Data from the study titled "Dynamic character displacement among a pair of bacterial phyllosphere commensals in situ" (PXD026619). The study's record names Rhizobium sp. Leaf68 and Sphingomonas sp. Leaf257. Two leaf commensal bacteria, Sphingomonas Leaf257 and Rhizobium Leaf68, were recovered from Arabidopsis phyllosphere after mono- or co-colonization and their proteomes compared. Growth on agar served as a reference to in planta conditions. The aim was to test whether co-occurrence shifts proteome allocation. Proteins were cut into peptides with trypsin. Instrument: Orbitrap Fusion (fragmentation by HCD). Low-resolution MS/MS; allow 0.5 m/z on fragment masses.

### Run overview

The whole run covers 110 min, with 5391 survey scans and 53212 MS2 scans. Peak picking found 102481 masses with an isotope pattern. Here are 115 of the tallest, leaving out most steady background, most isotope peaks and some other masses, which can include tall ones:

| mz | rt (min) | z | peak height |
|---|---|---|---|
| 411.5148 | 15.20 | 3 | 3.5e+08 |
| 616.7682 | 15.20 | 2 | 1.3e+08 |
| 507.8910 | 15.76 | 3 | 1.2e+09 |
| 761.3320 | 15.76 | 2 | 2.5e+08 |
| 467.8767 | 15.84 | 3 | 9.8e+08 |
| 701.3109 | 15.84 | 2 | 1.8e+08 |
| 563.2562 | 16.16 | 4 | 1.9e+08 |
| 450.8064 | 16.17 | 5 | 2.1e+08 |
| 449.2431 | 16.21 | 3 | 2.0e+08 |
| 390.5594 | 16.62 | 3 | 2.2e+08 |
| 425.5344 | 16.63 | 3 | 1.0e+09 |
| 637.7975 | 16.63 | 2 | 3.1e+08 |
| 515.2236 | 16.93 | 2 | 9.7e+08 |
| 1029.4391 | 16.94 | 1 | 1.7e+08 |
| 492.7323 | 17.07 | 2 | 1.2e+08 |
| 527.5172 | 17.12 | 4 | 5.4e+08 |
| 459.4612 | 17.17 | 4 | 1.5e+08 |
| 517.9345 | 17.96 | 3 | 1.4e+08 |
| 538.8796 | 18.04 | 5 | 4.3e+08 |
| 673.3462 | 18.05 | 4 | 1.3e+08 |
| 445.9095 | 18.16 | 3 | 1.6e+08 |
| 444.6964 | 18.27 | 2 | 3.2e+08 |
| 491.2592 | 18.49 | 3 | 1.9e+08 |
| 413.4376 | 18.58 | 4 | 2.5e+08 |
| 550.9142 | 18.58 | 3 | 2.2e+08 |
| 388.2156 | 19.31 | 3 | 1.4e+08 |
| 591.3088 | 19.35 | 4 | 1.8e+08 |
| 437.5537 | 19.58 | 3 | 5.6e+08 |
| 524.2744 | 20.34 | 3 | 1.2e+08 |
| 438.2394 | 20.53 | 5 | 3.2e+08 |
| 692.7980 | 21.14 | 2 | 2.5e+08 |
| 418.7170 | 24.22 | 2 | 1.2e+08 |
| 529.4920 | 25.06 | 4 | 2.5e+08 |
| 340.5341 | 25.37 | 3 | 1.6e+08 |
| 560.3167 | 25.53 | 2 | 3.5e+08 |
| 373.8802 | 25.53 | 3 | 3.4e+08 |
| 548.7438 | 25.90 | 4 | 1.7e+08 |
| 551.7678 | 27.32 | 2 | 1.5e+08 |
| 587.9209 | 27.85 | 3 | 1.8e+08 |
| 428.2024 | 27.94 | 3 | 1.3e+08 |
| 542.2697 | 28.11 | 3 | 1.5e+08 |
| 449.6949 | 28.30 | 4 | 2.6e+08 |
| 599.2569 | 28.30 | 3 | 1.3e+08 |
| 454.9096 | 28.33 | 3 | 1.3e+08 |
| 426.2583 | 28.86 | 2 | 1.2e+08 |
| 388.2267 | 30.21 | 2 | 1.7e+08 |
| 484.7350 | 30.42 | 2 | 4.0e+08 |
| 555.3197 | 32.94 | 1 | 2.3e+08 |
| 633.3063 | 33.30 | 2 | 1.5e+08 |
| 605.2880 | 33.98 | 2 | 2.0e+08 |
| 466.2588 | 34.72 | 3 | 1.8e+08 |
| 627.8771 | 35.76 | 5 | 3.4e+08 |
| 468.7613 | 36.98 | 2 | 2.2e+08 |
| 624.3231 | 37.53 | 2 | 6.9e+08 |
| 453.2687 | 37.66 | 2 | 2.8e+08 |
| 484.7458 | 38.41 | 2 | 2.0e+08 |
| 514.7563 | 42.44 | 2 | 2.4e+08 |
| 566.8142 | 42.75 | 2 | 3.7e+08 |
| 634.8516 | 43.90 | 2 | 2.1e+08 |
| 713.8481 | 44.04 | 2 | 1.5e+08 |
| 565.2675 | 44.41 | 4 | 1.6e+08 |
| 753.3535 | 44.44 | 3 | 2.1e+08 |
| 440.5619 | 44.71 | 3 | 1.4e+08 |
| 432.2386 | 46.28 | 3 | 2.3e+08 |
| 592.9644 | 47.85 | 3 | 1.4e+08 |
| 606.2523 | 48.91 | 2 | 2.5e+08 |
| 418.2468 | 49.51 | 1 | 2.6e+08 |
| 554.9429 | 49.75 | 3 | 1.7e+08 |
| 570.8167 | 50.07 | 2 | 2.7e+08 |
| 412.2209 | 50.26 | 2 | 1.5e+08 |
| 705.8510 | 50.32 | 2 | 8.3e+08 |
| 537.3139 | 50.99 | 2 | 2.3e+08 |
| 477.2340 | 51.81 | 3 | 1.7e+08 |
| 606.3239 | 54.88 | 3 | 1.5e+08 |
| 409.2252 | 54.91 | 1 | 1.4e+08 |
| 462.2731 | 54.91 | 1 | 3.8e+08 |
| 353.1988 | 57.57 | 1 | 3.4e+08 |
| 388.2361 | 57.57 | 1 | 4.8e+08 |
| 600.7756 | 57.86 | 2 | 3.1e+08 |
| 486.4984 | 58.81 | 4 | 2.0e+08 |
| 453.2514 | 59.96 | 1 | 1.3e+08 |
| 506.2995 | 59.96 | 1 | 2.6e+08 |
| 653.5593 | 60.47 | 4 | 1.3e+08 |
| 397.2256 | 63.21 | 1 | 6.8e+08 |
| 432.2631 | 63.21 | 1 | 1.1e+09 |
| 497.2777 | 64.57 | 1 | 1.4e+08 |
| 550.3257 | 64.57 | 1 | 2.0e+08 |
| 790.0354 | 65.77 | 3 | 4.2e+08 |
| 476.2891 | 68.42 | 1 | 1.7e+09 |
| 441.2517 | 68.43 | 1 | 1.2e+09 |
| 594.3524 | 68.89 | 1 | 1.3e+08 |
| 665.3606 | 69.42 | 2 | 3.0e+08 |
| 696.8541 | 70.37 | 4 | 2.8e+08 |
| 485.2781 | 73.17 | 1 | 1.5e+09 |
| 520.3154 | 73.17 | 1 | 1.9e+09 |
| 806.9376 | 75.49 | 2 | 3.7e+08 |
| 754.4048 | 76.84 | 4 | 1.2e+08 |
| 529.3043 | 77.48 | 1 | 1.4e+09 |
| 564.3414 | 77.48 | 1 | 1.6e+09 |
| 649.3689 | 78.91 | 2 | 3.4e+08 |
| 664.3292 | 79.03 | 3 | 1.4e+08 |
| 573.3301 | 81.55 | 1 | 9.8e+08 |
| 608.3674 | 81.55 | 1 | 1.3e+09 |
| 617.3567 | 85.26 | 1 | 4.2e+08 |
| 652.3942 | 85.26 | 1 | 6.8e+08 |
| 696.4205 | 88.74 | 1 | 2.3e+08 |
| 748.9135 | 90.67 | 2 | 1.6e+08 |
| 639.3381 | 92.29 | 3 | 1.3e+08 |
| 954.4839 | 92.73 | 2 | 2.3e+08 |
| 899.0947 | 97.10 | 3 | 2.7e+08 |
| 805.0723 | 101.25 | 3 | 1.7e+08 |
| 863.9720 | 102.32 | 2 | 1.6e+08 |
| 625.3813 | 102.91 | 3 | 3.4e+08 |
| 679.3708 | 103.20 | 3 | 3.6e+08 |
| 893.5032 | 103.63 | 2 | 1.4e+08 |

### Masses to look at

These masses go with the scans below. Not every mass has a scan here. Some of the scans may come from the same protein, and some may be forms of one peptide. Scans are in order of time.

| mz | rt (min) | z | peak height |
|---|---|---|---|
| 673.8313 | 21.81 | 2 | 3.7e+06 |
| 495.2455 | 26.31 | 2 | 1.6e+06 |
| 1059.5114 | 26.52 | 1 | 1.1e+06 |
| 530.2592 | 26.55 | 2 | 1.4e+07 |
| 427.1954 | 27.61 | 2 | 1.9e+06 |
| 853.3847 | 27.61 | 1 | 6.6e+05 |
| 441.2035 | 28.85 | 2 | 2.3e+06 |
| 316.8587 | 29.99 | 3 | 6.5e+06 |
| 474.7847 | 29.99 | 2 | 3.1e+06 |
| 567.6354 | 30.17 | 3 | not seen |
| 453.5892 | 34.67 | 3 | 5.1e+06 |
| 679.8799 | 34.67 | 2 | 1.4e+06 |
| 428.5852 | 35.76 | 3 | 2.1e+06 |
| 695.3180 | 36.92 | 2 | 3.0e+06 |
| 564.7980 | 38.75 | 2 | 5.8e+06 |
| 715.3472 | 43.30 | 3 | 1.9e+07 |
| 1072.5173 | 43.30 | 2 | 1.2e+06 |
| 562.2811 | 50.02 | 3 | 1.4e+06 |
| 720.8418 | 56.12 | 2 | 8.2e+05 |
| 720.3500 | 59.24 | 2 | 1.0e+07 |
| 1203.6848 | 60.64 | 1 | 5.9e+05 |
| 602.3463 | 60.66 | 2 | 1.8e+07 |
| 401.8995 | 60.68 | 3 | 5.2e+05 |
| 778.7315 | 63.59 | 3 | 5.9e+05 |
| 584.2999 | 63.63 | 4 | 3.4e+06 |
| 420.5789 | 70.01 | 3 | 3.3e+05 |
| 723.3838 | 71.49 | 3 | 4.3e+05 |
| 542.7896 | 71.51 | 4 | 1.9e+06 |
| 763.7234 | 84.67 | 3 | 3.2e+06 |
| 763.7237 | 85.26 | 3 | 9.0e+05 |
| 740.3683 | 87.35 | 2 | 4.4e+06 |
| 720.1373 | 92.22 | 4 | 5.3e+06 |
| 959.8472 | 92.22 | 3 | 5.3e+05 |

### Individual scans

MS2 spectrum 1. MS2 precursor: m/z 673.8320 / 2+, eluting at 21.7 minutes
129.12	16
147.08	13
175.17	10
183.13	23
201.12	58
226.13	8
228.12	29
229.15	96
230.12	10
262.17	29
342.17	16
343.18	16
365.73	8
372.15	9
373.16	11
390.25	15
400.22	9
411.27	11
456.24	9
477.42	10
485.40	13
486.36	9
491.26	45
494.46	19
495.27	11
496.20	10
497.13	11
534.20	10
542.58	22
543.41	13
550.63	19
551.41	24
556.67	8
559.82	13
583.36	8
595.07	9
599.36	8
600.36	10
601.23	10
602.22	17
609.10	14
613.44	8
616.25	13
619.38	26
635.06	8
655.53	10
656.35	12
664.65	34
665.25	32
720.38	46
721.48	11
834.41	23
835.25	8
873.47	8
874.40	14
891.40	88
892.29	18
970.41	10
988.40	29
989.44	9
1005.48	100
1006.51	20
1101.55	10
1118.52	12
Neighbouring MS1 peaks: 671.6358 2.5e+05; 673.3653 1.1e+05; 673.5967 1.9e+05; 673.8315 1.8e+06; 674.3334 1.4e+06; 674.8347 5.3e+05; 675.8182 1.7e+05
Fragment matches: y1 at 147.08, y2 at 262.17, y3 at 390.25, y4 at 491.26, y5 at 619.38, y6 at 720.38, y7 at 834.41, y8 at 891.40, y9 at 1005.48, y10 at 1118.52, y10^2+ at 559.82, b2 at 229.15, b3 at 342.17, b4 at 456.24, y1-18 at 129.12, y3-17 at 373.16, y8-18 at 873.47, y8-17 at 874.40, y10-17 at 1101.55, a2 at 201.12, a6 at 599.36, p-18^2+ at 664.65, y6 iso1 at 721.48, y7 iso1 at 835.25, y8 iso1 at 892.29, y9 iso1 at 1006.51
Rank 1: IDINGNTQTQDK
Confidence in the match: high, 99%
Source protein: Outer membrane protein assembly factor BamA (bamA, A0ABU5LVK4, Sphingomonas sanguinis)

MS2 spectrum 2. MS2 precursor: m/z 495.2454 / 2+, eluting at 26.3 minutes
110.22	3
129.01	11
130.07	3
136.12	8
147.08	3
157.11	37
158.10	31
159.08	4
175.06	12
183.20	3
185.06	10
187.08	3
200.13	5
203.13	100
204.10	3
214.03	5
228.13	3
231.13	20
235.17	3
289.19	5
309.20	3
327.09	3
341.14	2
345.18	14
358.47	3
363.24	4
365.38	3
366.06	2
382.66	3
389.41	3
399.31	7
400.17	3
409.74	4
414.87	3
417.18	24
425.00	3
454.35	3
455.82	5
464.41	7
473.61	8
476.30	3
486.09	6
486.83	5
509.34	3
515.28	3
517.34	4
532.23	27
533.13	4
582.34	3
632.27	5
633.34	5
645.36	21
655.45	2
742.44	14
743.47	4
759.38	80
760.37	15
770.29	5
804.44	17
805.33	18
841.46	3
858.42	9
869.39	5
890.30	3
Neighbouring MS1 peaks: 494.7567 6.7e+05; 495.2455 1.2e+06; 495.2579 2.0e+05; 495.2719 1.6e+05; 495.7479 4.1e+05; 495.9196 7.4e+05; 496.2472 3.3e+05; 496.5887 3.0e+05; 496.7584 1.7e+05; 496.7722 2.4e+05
Fragment matches: y1 at 175.06, y2 at 289.19, y3 at 417.18, y4 at 532.23, y5 at 645.36, y6 at 759.38, y7 at 858.42, b2 at 231.13, b3 at 345.18, y1-18 at 157.11, y4-17 at 515.28, y6-17 at 742.44, y7-17 at 841.46, b3-18 at 327.09, a2 at 203.13, y4 iso1 at 533.13, y6-17 iso1 at 743.47, y6 iso1 at 760.37
Rank 1: MVNLDQNR
Confidence in the match: high, 99%
Source protein: Outer membrane protein assembly factor BamA (bamA, A0ABU5LVK4, Sphingomonas sanguinis)

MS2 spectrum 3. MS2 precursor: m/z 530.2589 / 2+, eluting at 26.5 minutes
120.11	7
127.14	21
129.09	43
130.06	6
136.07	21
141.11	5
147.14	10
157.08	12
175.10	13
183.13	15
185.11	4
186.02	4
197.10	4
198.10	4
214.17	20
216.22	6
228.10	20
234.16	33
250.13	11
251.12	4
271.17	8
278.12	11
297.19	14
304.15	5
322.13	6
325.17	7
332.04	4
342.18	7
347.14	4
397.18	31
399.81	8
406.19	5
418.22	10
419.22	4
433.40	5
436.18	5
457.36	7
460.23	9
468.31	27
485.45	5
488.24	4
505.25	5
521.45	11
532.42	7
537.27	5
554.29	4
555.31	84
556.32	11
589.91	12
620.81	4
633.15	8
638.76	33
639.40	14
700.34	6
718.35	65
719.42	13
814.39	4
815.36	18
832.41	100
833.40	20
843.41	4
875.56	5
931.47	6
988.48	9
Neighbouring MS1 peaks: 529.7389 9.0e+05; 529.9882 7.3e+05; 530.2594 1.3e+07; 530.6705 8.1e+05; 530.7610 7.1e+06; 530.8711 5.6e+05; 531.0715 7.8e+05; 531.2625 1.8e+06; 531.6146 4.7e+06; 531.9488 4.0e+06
Fragment matches: y1 at 147.14, y2 at 234.16, y3 at 397.18, y4 at 468.31, y5 at 555.31, y5^2+ at 278.12, y6 at 718.35, y7 at 832.41, y8 at 931.47, y9 at 988.48, b2 at 129.09, b3 at 228.10, b4 at 342.18, b5 at 505.25, y2-18 at 216.22, y5-18 at 537.27, y6-18 at 700.34, y7-18 at 814.39, y7-17 at 815.36, b4-17 at 325.17, b5-17 at 488.24, p-18^2+ at 521.45, Imm-Y at 136.07, y5 iso1 at 556.32, y6 iso1 at 719.42, y7 iso1 at 833.40
Rank 1: AGVNYSAYSK
Confidence in the match: high, 99%
Source protein: Outer membrane protein assembly factor BamA (bamA, A0ABU5LVK4, Sphingomonas sanguinis)

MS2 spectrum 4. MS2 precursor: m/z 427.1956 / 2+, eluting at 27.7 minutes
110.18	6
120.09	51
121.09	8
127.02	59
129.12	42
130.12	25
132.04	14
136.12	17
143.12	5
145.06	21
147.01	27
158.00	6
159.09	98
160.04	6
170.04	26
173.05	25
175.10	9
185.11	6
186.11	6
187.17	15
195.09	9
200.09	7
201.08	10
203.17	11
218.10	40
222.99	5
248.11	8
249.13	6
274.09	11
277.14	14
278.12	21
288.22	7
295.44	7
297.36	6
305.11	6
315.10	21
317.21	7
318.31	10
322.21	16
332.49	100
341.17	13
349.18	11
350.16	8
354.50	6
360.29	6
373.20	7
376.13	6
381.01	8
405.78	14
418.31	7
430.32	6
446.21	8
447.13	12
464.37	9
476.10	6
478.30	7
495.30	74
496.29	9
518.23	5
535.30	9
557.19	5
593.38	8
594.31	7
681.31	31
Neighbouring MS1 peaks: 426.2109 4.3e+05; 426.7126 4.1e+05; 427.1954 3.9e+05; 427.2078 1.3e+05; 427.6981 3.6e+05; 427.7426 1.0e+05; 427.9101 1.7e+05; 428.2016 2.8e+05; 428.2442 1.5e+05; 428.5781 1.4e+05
Fragment matches: y1 at 147.01, y2 at 218.10, y4 at 495.30, y4^2+ at 248.11, y5 at 681.31, b2 at 173.05, y1-18 at 129.12, y2-18 at 200.09, y2-17 at 201.08, y4-17 at 478.30, a2 at 145.06, b3-18 or y5^2+ at 341.17, p-18^2+ at 418.31, Imm-Y at 136.12, Imm-W at 159.09, y4 iso1 at 496.29
Rank 1: GDWYNAK
Confidence in the match: high, 99%
Source protein: Outer membrane protein assembly factor BamA (bamA, A0ABU5LVK4, Sphingomonas sanguinis)

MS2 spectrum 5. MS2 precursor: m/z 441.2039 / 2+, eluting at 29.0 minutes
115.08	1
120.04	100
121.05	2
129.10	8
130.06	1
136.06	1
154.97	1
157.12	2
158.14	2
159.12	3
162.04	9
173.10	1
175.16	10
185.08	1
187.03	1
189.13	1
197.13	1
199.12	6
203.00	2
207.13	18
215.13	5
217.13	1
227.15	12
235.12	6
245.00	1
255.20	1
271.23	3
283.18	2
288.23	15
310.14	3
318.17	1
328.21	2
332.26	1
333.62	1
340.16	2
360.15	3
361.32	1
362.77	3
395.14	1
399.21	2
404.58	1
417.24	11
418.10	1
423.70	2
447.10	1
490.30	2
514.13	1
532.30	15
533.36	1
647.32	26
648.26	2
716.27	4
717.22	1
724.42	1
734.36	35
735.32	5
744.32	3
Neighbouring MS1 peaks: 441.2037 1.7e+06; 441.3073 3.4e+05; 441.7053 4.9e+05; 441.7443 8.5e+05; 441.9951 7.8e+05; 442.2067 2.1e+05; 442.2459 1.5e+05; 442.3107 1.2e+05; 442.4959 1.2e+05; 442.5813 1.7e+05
Fragment matches: y1 at 175.16, y2 at 288.23, y3 at 417.24, y4 at 532.30, y5 at 647.32, y6 at 734.36, b2 at 235.12, y1-17 at 158.14, y2-17 at 271.23, y6-18 at 716.27, a2 at 207.13, y3 iso1 at 418.10, y4 iso1 at 533.36, y5 iso1 at 648.26, y6-18 iso1 at 717.22, y6 iso1 at 735.32
Rank 1: FSDDELR
Confidence in the match: high, 98%
Source protein: Outer membrane protein assembly factor BamA (bamA, A0ABU5LVK4, Sphingomonas sanguinis)

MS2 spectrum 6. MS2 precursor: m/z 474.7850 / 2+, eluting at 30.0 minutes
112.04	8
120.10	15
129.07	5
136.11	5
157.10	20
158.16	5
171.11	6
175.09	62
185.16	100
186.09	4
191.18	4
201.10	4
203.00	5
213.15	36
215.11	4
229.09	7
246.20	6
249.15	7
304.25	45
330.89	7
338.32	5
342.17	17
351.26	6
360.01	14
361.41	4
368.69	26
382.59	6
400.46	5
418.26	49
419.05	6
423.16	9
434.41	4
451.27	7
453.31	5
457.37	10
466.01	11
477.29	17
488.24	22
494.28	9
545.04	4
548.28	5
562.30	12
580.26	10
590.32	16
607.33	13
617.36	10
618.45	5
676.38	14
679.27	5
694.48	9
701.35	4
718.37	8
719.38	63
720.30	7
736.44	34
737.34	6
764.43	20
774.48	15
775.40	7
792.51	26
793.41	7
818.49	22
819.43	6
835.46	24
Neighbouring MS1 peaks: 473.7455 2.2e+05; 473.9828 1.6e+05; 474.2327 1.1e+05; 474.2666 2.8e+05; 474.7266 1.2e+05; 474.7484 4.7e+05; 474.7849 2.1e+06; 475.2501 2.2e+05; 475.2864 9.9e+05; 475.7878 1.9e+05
Fragment matches: y1 at 175.09, y3 at 494.28, y4 at 607.33, y4^2+ at 304.25, y5 at 736.44, y5^2+ at 368.69, y6 at 835.46, y6^2+ at 418.26, b2 at 213.15, b3 at 342.17, b6 at 774.48, y1-18 at 157.10, y3-17 at 477.29, y5-18 at 718.37, y5-17 at 719.38, y6-17 at 818.49, a2 at 185.16, y4-17 or a5 at 590.32, p-18^2+ at 466.01, Imm-Y at 136.11, y5-17 iso1 at 720.30, y5 iso1 at 737.34, b6 iso1 at 775.40, y6-17 iso1 at 819.43
Rank 1: IVELYRR
Confidence in the match: fairly high, 95%
Source protein: a variant or close relative of Outer membrane protein assembly factor BamA (bamA, A0ABU5LVK4, Sphingomonas sanguinis)

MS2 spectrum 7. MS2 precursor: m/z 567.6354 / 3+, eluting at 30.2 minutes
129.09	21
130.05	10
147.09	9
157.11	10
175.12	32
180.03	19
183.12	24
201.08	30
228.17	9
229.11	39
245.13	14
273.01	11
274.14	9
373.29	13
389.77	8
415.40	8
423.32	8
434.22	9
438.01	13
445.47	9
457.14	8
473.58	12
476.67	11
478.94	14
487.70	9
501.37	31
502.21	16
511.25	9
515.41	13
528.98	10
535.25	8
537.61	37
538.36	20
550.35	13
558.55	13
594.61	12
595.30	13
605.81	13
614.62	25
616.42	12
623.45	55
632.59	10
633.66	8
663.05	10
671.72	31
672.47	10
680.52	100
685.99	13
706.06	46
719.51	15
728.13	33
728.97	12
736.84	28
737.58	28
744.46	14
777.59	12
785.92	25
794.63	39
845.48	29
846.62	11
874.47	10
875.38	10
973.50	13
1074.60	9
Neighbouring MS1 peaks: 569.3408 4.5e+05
Compared with scan 1, the neutral mass is about 354.23 Da heavier. Shared peaks include that scan's b2. Shifted by that mass: that scan's y1 to 501.37 (y4 here), y2 to 616.42 (y5 here), y3 to 744.46 (y6 here), y4 to 845.48 (y7 here), y5 to 973.50 (y8 here).
Fragment matches: y1 at 175.12, y2 at 274.14, y3 at 373.29, y4 at 501.37, y5 at 616.42, y6 at 744.46, y7 at 845.48, y7^2+ at 423.32, y8 at 973.50, y9 at 1074.60, y9^2+ at 537.61, y10^2+ at 595.30, y11^2+ at 623.45, y12^2+ at 680.52, y13^2+ at 736.84, y14^2+ at 794.63, b2 at 229.11, y1-18 at 157.11, b10-17^2+ at 535.25, a2 at 201.08, y7 iso1 at 846.62
Rank 1: IDINGNTQTQDKVVR
Confidence in the match: high, 99%
Source protein: Outer membrane protein assembly factor BamA (bamA, A0ABU5LVK4, Sphingomonas sanguinis)

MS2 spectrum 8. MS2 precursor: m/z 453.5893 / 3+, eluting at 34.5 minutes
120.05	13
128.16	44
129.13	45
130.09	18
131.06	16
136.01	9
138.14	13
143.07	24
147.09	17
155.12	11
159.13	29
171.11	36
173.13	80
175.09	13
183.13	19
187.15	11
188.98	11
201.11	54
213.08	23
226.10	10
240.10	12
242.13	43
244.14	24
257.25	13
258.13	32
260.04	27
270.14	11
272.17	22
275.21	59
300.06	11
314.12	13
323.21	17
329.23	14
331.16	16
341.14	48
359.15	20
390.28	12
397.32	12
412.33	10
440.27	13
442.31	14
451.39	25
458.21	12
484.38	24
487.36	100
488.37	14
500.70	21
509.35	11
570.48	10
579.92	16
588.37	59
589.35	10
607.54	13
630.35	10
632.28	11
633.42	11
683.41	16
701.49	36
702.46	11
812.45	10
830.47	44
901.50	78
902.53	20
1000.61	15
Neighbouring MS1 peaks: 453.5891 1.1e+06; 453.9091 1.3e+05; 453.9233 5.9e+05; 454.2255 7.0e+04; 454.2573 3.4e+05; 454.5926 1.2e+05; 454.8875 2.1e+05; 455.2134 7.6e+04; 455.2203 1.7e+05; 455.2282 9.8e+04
Fragment matches: y1 at 147.09, y2 at 275.21, y2^2+ at 138.14, y3 at 390.28, y4 at 487.36, y4^2+ at 244.14, y5 at 588.37, y6 at 701.49, y7 at 830.47, y8 at 901.50, y8^2+ at 451.39, y9 at 1000.61, y9^2+ at 500.70, y11^2+ at 579.92, y12^2+ at 630.35, b2 at 201.11, b4 at 359.15, b5 at 458.21, y1-18 at 129.13, y2-18 at 257.25, b2-18 at 183.13, b3-18 at 270.14, b4-18 at 341.14, b5-18 at 440.27, a2 at 173.13, a4 at 331.16, y4 iso1 at 488.37, y5 iso1 at 589.35, y6 iso1 at 702.46, y8 iso1 at 902.53
Rank 1: VTSAVAELTPDKK
Confidence in the match: high, 99%
Source protein: Outer membrane protein assembly factor BamA (bamA, A0ABU5LVK4, Sphingomonas sanguinis)

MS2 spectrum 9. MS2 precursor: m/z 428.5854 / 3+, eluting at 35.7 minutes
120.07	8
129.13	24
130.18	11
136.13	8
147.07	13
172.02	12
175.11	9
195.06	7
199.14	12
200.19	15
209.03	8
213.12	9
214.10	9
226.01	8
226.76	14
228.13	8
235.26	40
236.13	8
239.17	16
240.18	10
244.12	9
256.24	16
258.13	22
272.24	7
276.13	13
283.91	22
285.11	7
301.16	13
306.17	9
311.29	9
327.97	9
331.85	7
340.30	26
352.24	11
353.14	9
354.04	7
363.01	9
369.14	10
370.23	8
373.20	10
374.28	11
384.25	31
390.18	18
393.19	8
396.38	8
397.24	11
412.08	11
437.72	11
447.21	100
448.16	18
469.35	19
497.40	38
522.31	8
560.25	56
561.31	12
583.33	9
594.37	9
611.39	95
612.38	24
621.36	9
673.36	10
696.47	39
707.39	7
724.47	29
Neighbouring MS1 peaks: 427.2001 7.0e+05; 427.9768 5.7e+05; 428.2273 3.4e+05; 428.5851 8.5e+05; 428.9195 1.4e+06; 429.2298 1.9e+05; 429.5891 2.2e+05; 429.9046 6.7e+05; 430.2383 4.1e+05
Fragment matches: y1 at 147.07, y2 at 276.13, y3 at 390.18, y4 at 447.21, y5 at 560.25, y6 at 673.36, b2 at 256.24, b3 at 384.25, b4 at 497.40, b5 at 611.39, b5^2+ at 306.17, b6 at 724.47, b6^2+ at 363.01, y2-18 at 258.13, y3-17 at 373.20, b2-17 at 239.17, b6-17 at 707.39, a4 at 469.35, y4 iso1 at 448.16, y5 iso1 at 561.31, b5 iso1 at 612.38
Rank 1: VRQINIIGNEK
Confidence in the match: high, 99%
Source protein: Outer membrane protein assembly factor BamA (bamA, A0ABU5LVK4, Sphingomonas sanguinis)

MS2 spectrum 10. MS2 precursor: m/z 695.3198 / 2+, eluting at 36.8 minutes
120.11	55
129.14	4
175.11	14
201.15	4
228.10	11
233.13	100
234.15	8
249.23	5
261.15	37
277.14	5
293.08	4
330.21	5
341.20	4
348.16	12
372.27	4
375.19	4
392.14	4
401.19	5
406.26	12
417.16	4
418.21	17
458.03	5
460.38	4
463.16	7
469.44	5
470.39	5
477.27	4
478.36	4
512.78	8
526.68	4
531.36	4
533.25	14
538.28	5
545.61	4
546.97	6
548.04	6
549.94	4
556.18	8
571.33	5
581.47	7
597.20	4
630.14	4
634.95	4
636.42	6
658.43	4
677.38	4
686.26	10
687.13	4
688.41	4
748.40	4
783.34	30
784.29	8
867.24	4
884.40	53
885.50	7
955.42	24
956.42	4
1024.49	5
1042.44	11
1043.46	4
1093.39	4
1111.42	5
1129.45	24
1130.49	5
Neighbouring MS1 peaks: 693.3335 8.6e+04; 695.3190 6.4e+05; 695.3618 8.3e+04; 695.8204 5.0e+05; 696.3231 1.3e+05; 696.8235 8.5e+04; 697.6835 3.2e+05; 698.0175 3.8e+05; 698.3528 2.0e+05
Fragment matches: y1 at 175.11, y3 at 418.21, y4 at 533.25, y6 at 783.34, y6^2+ at 392.14, y7 at 884.40, y8 at 955.42, y9 at 1042.44, y10 at 1129.45, b2 at 261.15, b3 at 348.16, y3-17 at 401.19, y9-18 at 1024.49, y10-18 at 1111.42, b3-18 at 330.21, b4-18 at 417.16, a2 at 233.13, p-18^2+ at 686.26, y6 iso1 at 784.29, y7 iso1 at 885.50, y8 iso1 at 956.42, y9 iso1 at 1043.46, y10 iso1 at 1130.49
Rank 1: FLSSATSYDQDR
Confidence in the match: high, 98%
Source protein: Outer membrane protein assembly factor BamA (bamA, A0ABU5LVK4, Sphingomonas sanguinis)

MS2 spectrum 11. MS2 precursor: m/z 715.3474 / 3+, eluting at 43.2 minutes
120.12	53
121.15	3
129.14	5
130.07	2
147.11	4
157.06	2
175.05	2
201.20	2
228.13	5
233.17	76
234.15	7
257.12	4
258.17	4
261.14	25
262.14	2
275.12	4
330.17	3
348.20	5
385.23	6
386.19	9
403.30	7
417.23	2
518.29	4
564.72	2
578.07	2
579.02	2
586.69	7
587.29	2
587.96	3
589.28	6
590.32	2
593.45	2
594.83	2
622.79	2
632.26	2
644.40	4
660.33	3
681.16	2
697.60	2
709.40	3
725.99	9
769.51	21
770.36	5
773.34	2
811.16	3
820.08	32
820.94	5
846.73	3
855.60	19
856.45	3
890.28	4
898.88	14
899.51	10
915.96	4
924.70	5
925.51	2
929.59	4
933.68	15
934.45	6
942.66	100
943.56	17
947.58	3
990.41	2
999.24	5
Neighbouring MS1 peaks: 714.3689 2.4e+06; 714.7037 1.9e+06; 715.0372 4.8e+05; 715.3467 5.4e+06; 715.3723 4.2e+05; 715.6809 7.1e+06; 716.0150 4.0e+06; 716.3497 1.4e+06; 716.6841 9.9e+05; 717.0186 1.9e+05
Compared with scan 10, this peptide measures about 754.40 Da heavier. Recurring here: that scan's b2 and b3. Shifted by that mass: that scan's y1 to 929.59 (y8 here).
Fragment matches: y1 at 147.11, y2 at 275.12, y3 at 403.30, y4 at 518.29, y6 at 660.33, y8 at 929.59, y11^2+ at 644.40, y12^2+ at 725.99, y14^2+ at 820.08, y15^2+ at 855.60, y16^2+ at 898.88, y17^2+ at 942.66, b2 at 261.14, b3 at 348.20, y2-18 at 257.12, y2-17 at 258.17, y3-18 at 385.23, y3-17 at 386.19, y17-18^2+ at 933.68, b3-18 at 330.17, b4-18 at 417.23, a2 at 233.17, y13^2+ or b14-18^2+ at 769.51, Imm-F at 120.12
Rank 1: FLSSATSYDQDRLAADQQK
Confidence in the match: high, 99%
Source protein: Outer membrane protein assembly factor BamA (bamA, A0ABU5LVK4, Sphingomonas sanguinis)

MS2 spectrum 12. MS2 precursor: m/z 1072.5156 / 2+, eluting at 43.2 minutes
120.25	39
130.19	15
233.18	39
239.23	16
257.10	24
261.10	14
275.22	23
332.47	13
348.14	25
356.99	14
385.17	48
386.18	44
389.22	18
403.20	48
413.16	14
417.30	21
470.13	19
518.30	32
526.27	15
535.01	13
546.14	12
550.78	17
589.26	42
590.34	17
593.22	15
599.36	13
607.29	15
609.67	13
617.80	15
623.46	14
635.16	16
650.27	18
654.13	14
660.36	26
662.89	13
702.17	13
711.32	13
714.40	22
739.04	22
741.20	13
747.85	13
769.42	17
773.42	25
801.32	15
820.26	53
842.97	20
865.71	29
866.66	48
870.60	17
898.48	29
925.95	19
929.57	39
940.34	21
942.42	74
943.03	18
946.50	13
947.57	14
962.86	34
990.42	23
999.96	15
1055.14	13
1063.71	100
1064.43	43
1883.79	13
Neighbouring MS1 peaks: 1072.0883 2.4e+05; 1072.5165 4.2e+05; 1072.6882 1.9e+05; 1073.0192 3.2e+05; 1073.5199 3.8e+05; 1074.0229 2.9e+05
The same neutral mass as scan 11, at another charge and at about the same time. The peaks in common include that scan's b3, y2, y3, y4, y6, y8, y14^2+ and y17^2+.
Fragment matches: y2 at 275.22, y3 at 403.20, y4 at 518.30, y5 at 589.26, y6 at 660.36, y7 at 773.42, y8 at 929.57, y14^2+ at 820.26, y17 at 1883.79, y17^2+ at 942.42, b2 at 261.10, b3 at 348.14, b6 at 607.29, y1-17 at 130.19, y2-18 at 257.10, y3-18 at 385.17, b4-18 at 417.30, a2 at 233.18, y13^2+ or b14-18^2+ at 769.42, p-18^2+ at 1063.71, p-17^2+ at 1064.43, y5 iso1 at 590.34
Rank 1: FLSSATSYDQDRLAADQQK
Confidence in the match: high, 99%
Source protein: Outer membrane protein assembly factor BamA (bamA, A0ABU5LVK4, Sphingomonas sanguinis)

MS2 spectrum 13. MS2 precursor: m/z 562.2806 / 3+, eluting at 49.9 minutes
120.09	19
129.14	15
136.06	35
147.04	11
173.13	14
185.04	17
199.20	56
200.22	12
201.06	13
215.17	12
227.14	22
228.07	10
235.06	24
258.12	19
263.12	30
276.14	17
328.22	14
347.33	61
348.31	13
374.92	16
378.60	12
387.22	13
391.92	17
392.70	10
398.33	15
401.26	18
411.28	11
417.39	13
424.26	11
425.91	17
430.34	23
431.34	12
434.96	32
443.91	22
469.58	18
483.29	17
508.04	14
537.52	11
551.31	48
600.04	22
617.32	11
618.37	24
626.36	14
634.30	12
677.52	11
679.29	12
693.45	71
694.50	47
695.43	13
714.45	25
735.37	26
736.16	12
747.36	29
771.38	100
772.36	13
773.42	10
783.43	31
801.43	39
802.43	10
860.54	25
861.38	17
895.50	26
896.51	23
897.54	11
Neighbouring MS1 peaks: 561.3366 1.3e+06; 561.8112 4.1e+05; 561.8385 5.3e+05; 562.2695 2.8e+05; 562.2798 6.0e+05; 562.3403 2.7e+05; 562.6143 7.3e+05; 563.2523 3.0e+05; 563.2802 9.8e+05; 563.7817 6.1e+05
Fragment matches: y1 at 147.04, y2 at 276.14, y4 at 551.31, y6 at 771.38, y10^2+ at 600.04, y12^2+ at 735.37, b7 at 801.43, b7^2+ at 401.26, y1-18 at 129.14, y3-17 at 387.22, b7-18 at 783.43, y5 or b6 at 714.45, Imm-F at 120.09, Imm-Y at 136.06, y6 iso1 at 772.36, b7 iso1 at 802.43
Rank 1: SQDRINSLGYFQEK
Confidence in the match: high, 98%
Source protein: Outer membrane protein assembly factor BamA (bamA, A0ABU5LVK4, Sphingomonas sanguinis)

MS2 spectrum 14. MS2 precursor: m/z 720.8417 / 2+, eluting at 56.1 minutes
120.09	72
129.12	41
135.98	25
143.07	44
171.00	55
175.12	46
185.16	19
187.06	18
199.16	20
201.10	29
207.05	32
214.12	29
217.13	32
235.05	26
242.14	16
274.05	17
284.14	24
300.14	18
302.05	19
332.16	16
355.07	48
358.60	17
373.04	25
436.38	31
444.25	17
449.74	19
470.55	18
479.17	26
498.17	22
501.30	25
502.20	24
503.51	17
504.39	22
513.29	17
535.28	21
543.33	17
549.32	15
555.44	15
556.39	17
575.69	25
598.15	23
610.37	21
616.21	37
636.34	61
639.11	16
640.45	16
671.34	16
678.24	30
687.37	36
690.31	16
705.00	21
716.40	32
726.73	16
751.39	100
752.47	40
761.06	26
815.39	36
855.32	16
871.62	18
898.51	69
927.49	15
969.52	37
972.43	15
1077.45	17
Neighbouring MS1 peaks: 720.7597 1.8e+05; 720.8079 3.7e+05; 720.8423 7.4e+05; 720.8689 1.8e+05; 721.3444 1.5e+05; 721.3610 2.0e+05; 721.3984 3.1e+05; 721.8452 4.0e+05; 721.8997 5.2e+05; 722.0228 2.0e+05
Fragment matches: y1 at 175.12, y2 at 274.05, y4 at 549.32, y5 at 636.34, y6 at 751.39, y7 at 898.51, y7^2+ at 449.74, y8 at 969.52, y12^2+ at 671.34, b2 at 171.00, b3 at 300.14, b6 at 543.33, b7 at 690.31, a2 at 143.07, a5 at 444.25, Imm-F at 120.09, y6 iso1 at 752.47
Rank 1: VAEGDAFN(deam)SFQVR
Confidence in the match: high, 99%
Source protein: Outer membrane protein assembly factor BamA (bamA, A0ABU5LVK4, Sphingomonas sanguinis)

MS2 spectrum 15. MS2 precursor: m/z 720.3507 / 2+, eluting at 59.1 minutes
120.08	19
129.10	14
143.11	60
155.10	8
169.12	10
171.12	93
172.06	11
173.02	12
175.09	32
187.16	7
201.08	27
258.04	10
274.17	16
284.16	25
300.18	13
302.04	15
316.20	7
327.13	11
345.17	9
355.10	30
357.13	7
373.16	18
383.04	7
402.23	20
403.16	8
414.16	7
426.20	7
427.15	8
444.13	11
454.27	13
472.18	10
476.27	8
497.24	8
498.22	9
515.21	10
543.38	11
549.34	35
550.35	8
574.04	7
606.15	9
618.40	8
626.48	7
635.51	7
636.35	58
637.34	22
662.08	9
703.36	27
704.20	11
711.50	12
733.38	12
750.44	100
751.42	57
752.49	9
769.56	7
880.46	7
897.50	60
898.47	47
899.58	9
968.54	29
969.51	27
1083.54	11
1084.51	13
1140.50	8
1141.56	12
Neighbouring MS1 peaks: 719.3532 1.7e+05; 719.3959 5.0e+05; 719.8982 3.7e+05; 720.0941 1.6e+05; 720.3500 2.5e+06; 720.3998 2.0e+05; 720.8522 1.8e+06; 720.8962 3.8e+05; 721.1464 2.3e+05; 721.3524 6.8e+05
Relative to scan 14, the neutral mass is about 0.98 Da lighter. Recurring here: that scan's b2, b3, b6, y1, y2, y4 and y5.
Fragment matches: y1 at 175.09, y2 at 274.17, y3 at 402.23, y4 at 549.34, y5 at 636.35, y6 at 750.44, y7 at 897.50, y8 at 968.54, y9 at 1083.54, y10 at 1140.50, y11^2+ at 635.51, b2 at 171.12, b3 at 300.18, b4 at 357.13, b5 at 472.18, b6 at 543.38, y5-18 at 618.40, y6-17 at 733.38, y7-17 at 880.46, y11-18^2+ at 626.48, b5-18 at 454.27, a2 at 143.11, a5 at 444.13, a6 at 515.21, p-18^2+ at 711.50, Imm-F at 120.08, y4 iso1 at 550.35, y5 iso1 at 637.34, y6 iso1 at 751.42
Rank 1: VAEGDAFNSFQVR
Confidence in the match: high, 99%
Source protein: Outer membrane protein assembly factor BamA (bamA, A0ABU5LVK4, Sphingomonas sanguinis)

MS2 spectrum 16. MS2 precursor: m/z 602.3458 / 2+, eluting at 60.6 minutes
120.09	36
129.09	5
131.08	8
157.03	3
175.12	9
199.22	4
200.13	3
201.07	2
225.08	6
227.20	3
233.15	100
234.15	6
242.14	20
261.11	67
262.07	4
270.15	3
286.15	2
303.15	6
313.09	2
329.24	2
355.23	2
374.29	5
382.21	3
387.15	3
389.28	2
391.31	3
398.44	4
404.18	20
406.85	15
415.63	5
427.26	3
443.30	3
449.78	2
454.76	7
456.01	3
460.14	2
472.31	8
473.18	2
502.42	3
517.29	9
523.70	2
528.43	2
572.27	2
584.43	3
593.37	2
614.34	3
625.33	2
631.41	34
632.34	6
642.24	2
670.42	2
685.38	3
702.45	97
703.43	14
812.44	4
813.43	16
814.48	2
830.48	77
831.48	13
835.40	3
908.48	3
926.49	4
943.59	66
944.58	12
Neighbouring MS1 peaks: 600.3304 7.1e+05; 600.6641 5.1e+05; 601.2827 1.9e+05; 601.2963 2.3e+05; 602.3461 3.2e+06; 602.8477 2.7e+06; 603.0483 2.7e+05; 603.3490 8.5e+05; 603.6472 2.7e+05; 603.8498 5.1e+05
Fragment matches: y1 at 175.12, y2 at 303.15, y3 at 404.18, y4 at 517.29, y5 at 631.41, y6 at 702.45, y7 at 830.48, y8 at 943.59, y8^2+ at 472.31, b2 at 261.11, b3 at 374.29, b4 at 502.42, y2-17 at 286.15, y5-17 at 614.34, y6-17 at 685.38, y7-18 at 812.44, y7-17 at 813.43, y7-18^2+ at 406.85, y8-17 at 926.49, b6-17 at 670.42, a2 at 233.15, p-18^2+ at 593.37, y5 iso1 at 632.34, y6 iso1 at 703.43, y7-17 iso1 at 814.48, y7 iso1 at 831.48, y8 iso1 at 944.58
Rank 1: FIIQANITQR
Confidence in the match: high, 99%
Source protein: Outer membrane protein assembly factor BamA (bamA, A0ABU5LVK4, Sphingomonas sanguinis)

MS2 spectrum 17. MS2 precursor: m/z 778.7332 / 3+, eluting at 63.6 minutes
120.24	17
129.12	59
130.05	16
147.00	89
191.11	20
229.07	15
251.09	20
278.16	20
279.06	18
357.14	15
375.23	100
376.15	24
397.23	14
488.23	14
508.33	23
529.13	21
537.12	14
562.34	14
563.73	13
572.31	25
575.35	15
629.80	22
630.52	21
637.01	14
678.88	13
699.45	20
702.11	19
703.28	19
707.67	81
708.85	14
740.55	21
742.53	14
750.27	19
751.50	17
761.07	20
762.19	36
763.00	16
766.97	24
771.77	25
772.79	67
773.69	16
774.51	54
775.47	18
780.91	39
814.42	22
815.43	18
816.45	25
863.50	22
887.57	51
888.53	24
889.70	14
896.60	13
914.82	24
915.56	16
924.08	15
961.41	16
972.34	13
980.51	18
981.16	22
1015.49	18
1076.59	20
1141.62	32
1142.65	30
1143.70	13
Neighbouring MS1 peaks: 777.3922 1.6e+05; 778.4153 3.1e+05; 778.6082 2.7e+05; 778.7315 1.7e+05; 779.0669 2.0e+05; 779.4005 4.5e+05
Fragment matches: y1 at 147.00, y2 at 278.16, y3 at 375.23, y4 at 488.23, y5 at 575.35, y6 at 703.28, y7 at 774.51, y8 at 887.57, y9 at 1015.49, y13^2+ at 761.07, y15^2+ at 896.60, y18^3+ at 707.67, b6 at 699.45, b7 at 814.42, b8 at 961.41, b9 at 1076.59, b13^2+ at 780.91, b14^2+ at 816.45, b16^2+ at 924.08, b17^2+ at 980.51, y1-18 at 129.12, p-18^3+ at 772.79, Imm-F at 120.24, y3 iso1 at 376.15, y7 iso1 at 775.47, y8 iso1 at 888.53
Rank 1: VDSQIRDFDNEKLAQSLPMK
Confidence in the match: high, 99%
Source protein: Outer membrane protein assembly factor BamA (bamA, A0ABU5LVK4, Sphingomonas sanguinis)

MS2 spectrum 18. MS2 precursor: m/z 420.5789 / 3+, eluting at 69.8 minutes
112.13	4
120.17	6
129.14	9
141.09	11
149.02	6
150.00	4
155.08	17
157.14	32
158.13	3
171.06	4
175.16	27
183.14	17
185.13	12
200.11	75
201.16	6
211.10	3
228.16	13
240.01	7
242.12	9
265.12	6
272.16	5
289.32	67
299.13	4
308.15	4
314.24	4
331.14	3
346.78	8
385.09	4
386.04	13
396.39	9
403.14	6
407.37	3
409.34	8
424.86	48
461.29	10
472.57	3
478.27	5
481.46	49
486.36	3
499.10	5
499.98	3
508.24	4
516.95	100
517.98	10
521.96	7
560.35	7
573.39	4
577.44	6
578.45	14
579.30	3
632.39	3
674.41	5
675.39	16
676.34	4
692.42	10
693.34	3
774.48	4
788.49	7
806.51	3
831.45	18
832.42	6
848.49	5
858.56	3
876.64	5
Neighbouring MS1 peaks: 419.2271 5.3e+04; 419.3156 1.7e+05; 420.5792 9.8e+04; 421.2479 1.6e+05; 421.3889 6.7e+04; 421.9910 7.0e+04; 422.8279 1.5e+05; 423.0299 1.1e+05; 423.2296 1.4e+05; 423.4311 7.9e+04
Fragment matches: y1 at 175.16, y2 at 331.14, y3 at 478.27, y4 at 577.44, y4^2+ at 289.32, y5 at 692.42, y5^2+ at 346.78, y6^2+ at 396.39, y7 at 848.49, y7^2+ at 424.86, y8^2+ at 481.46, y9^2+ at 516.95, y10^2+ at 573.39, b2 at 228.16, b3 at 299.13, y1-18 at 157.14, y2-17 at 314.24, y3-17 at 461.29, y5-17 at 675.39, y7-17 at 831.45, b2-17 at 211.10, a2 at 200.11, Imm-F at 120.17, y5-17 iso1 at 676.34, y5 iso1 at 693.34, y7-17 iso1 at 832.42
Rank 1: NIALGVDVFRR
Confidence in the match: high, 99%
Source protein: Outer membrane protein assembly factor BamA (bamA, A0ABU5LVK4, Sphingomonas sanguinis)

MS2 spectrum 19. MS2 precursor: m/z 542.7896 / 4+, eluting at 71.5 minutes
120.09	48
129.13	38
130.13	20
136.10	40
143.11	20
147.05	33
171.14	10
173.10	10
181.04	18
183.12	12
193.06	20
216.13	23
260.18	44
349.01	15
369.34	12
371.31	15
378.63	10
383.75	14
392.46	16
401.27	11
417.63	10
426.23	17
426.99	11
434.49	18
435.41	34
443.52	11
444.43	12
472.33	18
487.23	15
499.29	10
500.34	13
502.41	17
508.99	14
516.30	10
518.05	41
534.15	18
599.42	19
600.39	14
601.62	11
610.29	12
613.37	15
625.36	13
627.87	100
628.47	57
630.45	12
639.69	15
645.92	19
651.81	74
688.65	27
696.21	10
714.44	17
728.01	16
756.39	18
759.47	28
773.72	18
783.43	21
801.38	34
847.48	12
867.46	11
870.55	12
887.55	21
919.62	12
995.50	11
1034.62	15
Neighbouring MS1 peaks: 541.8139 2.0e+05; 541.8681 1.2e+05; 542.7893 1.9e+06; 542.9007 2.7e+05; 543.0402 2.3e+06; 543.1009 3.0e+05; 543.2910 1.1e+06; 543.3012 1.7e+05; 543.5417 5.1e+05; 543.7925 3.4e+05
Against scan 13, the neutral mass is about 483.31 Da heavier. Recurring here: that scan's b7, b7^2+ and y1. Shifted by that mass: scan 13's y2 to 759.47 (y6 here), y4 to 1034.62 (y8 here).
Fragment matches: y1 at 147.05, y2 at 260.18, y4 at 502.41, y5 at 630.45, y6 at 759.47, y7 at 887.55, y7^2+ at 444.43, y8 at 1034.62, y8^2+ at 518.05, y9^2+ at 599.42, y10^2+ at 627.87, y12^2+ at 728.01, y15^2+ at 919.62, y16^3+ at 651.81, b2 at 216.13, b4 at 487.23, b6 at 714.44, b7 at 801.38, b7^2+ at 401.27, y1-18 at 129.13, y5-17 or y15^3+ at 613.37, Imm-F at 120.09, Imm-Y at 136.10
Rank 1: SQDRINSLGYFQEKLEIK
Confidence in the match: high, 99%
Source protein: Outer membrane protein assembly factor BamA (bamA, A0ABU5LVK4, Sphingomonas sanguinis)

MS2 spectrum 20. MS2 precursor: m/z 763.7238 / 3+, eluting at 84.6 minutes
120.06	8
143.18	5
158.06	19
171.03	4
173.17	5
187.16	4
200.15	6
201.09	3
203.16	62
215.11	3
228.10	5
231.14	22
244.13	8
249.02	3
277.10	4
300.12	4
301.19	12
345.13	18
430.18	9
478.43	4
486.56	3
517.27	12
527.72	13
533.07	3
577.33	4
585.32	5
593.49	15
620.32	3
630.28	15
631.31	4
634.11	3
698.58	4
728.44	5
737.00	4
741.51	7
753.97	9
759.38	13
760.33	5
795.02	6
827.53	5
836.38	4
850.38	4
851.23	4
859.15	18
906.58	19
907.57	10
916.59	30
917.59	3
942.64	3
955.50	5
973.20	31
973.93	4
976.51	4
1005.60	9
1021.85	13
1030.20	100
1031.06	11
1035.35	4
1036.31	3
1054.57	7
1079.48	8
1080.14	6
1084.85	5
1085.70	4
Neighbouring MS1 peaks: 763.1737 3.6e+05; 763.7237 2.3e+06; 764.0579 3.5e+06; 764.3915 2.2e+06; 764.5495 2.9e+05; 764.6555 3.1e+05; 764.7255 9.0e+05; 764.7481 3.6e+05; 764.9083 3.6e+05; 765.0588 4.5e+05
Fragment matches: y2 at 244.13, y3 at 301.19, y4 at 430.18, y5 at 517.27, y6 at 630.28, y7 at 759.38, y8 at 906.58, y9 at 1005.60, y14^2+ at 795.02, y15^2+ at 859.15, y16^2+ at 916.59, y17^2+ at 973.20, y18^2+ at 1030.20, y19^2+ at 1079.48, b2 at 231.14, b3 at 345.13, b10^2+ at 593.49, a2 at 203.16, Imm-F at 120.06, y6 iso1 at 631.31, y7 iso1 at 760.33, y8 iso1 at 907.57
Rank 1: MVNLDQNRVDVVFEISEGPK
Confidence in the match: high, 99%
Source protein: Outer membrane protein assembly factor BamA (bamA, A0ABU5LVK4, Sphingomonas sanguinis)

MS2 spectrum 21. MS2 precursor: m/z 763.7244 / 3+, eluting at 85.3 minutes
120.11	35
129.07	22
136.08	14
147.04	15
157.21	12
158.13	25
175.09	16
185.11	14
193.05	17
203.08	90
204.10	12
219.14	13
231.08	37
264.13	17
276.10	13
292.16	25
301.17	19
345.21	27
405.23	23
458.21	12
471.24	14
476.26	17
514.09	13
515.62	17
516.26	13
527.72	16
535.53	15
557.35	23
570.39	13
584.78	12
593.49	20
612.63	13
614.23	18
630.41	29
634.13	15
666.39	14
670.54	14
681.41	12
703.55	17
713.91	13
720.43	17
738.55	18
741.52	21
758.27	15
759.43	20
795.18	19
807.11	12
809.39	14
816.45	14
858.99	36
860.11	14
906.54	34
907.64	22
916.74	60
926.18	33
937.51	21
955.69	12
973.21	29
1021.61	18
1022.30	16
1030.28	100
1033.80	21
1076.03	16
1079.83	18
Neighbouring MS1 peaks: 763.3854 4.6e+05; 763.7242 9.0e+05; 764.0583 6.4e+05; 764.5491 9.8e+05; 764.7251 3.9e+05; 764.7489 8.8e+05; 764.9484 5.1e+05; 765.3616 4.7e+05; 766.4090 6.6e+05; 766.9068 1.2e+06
The same precursor as scan 20. Recurring here: scan 20's y7, y8, y14^2+, y15^2+, y16^2+, y17^2+, y18^2+ and y19^2+.
Fragment matches: y1 at 147.04, y3 at 301.17, y6 at 630.41, y7 at 759.43, y8 at 906.54, y14^2+ at 795.18, y15^2+ at 858.99, y16^2+ at 916.74, y17^2+ at 973.21, y18^2+ at 1030.28, y19^2+ at 1079.83, y19^3+ at 720.43, b2 at 231.08, b3 at 345.21, b4 at 458.21, b10^2+ at 593.49, a2 at 203.08, Imm-F at 120.11, y8 iso1 at 907.64
Rank 1: MVNLDQNRVDVVFEISEGPK
Confidence in the match: high, 99%
Source protein: Outer membrane protein assembly factor BamA (bamA, A0ABU5LVK4, Sphingomonas sanguinis)

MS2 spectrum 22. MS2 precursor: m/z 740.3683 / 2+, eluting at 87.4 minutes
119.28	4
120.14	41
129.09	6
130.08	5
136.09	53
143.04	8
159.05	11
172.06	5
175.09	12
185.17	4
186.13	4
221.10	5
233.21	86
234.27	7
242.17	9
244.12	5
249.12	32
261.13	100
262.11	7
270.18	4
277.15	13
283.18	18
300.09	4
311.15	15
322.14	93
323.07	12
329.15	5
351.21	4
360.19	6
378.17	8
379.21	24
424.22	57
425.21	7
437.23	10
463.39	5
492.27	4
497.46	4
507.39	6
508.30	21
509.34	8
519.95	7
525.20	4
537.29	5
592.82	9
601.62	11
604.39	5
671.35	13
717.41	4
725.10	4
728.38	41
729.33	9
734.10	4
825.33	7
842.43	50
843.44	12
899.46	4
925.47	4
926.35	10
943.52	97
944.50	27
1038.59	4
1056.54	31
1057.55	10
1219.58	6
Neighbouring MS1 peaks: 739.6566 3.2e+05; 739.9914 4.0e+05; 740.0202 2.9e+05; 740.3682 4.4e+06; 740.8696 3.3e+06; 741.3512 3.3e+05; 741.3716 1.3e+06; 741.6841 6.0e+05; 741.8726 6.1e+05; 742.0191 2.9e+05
Fragment matches: y1 at 175.09, y2 at 322.14, y3 at 437.23, y4 at 508.30, y5 at 671.35, y6 at 728.38, y7 at 842.43, y8 at 943.52, y9 at 1056.54, y10 at 1219.58, b2 at 261.13, b3 at 424.22, b4 at 537.29, y7-17 at 825.33, y8-18 at 925.47, y8-17 at 926.35, y9-18 at 1038.59, b2-17 at 244.12, a2 at 233.21, Imm-F at 120.14, Imm-Y at 136.09, b3 iso1 at 425.21, y6 iso1 at 729.33, y7 iso1 at 843.44, y8 iso1 at 944.50, y9 iso1 at 1057.55
Rank 1: LFYLTNGYADFR
Confidence in the match: high, 99%
Source protein: Outer membrane protein assembly factor BamA (bamA, A0ABU5LVK4, Sphingomonas sanguinis)

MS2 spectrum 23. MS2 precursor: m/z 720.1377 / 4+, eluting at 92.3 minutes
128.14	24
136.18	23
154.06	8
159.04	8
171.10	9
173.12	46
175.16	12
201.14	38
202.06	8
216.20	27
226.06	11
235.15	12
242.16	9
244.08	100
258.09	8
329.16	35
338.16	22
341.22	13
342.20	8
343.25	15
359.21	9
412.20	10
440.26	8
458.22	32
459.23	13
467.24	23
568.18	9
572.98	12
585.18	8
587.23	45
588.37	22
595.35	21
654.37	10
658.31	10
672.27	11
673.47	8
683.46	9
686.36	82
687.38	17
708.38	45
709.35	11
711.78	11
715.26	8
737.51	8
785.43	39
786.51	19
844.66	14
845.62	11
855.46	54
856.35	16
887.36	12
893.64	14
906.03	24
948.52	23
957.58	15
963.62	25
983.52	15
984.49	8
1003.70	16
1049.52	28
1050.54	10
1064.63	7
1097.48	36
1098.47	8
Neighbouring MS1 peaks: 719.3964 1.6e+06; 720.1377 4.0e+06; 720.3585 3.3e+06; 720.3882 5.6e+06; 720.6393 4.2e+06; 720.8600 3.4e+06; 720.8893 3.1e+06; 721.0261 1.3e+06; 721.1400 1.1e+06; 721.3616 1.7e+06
Compared with scan 8, this peptide measures about 1518.78 Da heavier. Shared peaks include scan 8's b2 and b4. Shifted by that mass, divided by the ion's charge: that scan's y4^2+ to 1003.70 (y17^2+ here).
Fragment matches: y1 at 175.16, y3 at 329.16, y5 at 587.23, y6 at 686.36, y7 at 785.43, y8 at 948.52, y9 at 1049.52, y17^2+ at 1003.70, b2 at 201.14, b4 at 359.21, b7 at 658.31, b4-18 at 341.22, b17-18^2+ at 906.03, a2 at 173.12, y4 or b5 at 458.22, Imm-Y at 136.18, y5 iso1 at 588.37, y6 iso1 at 687.38, y7 iso1 at 786.51, y9 iso1 at 1050.54
Rank 1: VTSAVAELTPDKKDFIITYVVEEGPR
Confidence in the match: high, 99%
Source protein: Outer membrane protein assembly factor BamA (bamA, A0ABU5LVK4, Sphingomonas sanguinis)

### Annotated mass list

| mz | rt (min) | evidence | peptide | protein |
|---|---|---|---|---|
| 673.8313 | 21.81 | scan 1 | IDINGNTQTQDK | bamA |
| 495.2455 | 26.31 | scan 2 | MVNLDQNR | bamA |
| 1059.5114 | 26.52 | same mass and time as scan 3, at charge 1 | AGVNYSAYSK | bamA |
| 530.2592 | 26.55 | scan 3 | AGVNYSAYSK | bamA |
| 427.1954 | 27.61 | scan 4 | GDWYNAK | bamA |
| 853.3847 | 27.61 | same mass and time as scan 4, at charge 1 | GDWYNAK | bamA |
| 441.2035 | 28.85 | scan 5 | FSDDELR | bamA |
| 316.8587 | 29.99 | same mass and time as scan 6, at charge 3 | IVELYRR | a variant or close relative of bamA |
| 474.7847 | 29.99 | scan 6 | IVELYRR | a variant or close relative of bamA |
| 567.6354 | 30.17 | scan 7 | IDINGNTQTQDKVVR | bamA |
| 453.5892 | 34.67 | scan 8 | VTSAVAELTPDKK | bamA |
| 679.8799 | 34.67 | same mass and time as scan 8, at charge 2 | VTSAVAELTPDKK | bamA |
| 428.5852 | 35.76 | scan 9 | VRQINIIGNEK | bamA |
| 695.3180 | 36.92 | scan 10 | FLSSATSYDQDR | bamA |
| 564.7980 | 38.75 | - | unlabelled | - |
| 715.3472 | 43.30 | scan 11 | FLSSATSYDQDRLAADQQK | bamA |
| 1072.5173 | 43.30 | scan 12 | FLSSATSYDQDRLAADQQK | bamA |
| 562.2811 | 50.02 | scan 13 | SQDRINSLGYFQEK | bamA |
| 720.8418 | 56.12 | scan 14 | VAEGDAFN(deam)SFQVR | bamA |
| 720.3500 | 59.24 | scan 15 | VAEGDAFNSFQVR | bamA |
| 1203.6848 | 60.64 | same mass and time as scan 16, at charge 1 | FIIQANITQR | bamA |
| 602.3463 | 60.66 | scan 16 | FIIQANITQR | bamA |
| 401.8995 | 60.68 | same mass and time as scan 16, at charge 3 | FIIQANITQR | bamA |
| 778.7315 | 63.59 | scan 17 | VDSQIRDFDNEKLAQSLPMK | bamA |
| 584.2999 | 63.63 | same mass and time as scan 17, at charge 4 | VDSQIRDFDNEKLAQSLPMK | bamA |
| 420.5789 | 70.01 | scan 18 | NIALGVDVFRR | bamA |
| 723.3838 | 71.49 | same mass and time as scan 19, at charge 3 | SQDRINSLGYFQEKLEIK | bamA |
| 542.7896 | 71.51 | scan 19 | SQDRINSLGYFQEKLEIK | bamA |
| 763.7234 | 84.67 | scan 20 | MVNLDQNRVDVVFEISEGPK | bamA |
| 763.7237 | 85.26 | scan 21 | MVNLDQNRVDVVFEISEGPK | bamA |
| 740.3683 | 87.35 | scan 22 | LFYLTNGYADFR | bamA |
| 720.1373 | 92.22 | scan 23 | VTSAVAELTPDKKDFIITYVVEEGPR | bamA |
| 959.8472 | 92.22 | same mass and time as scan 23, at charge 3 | VTSAVAELTPDKKDFIITYVVEEGPR | bamA |

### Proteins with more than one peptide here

- Scans 1, 2, 3, 4, 5, 6, 7, 8, 9, 10, 11, 12, 13, 14, 15, 16, 17, 18, 19, 20, 21, 22 and 23: 20 peptides of Outer membrane protein assembly factor BamA (bamA, A0ABU5LVK4, Sphingomonas sanguinis) or of its close relatives.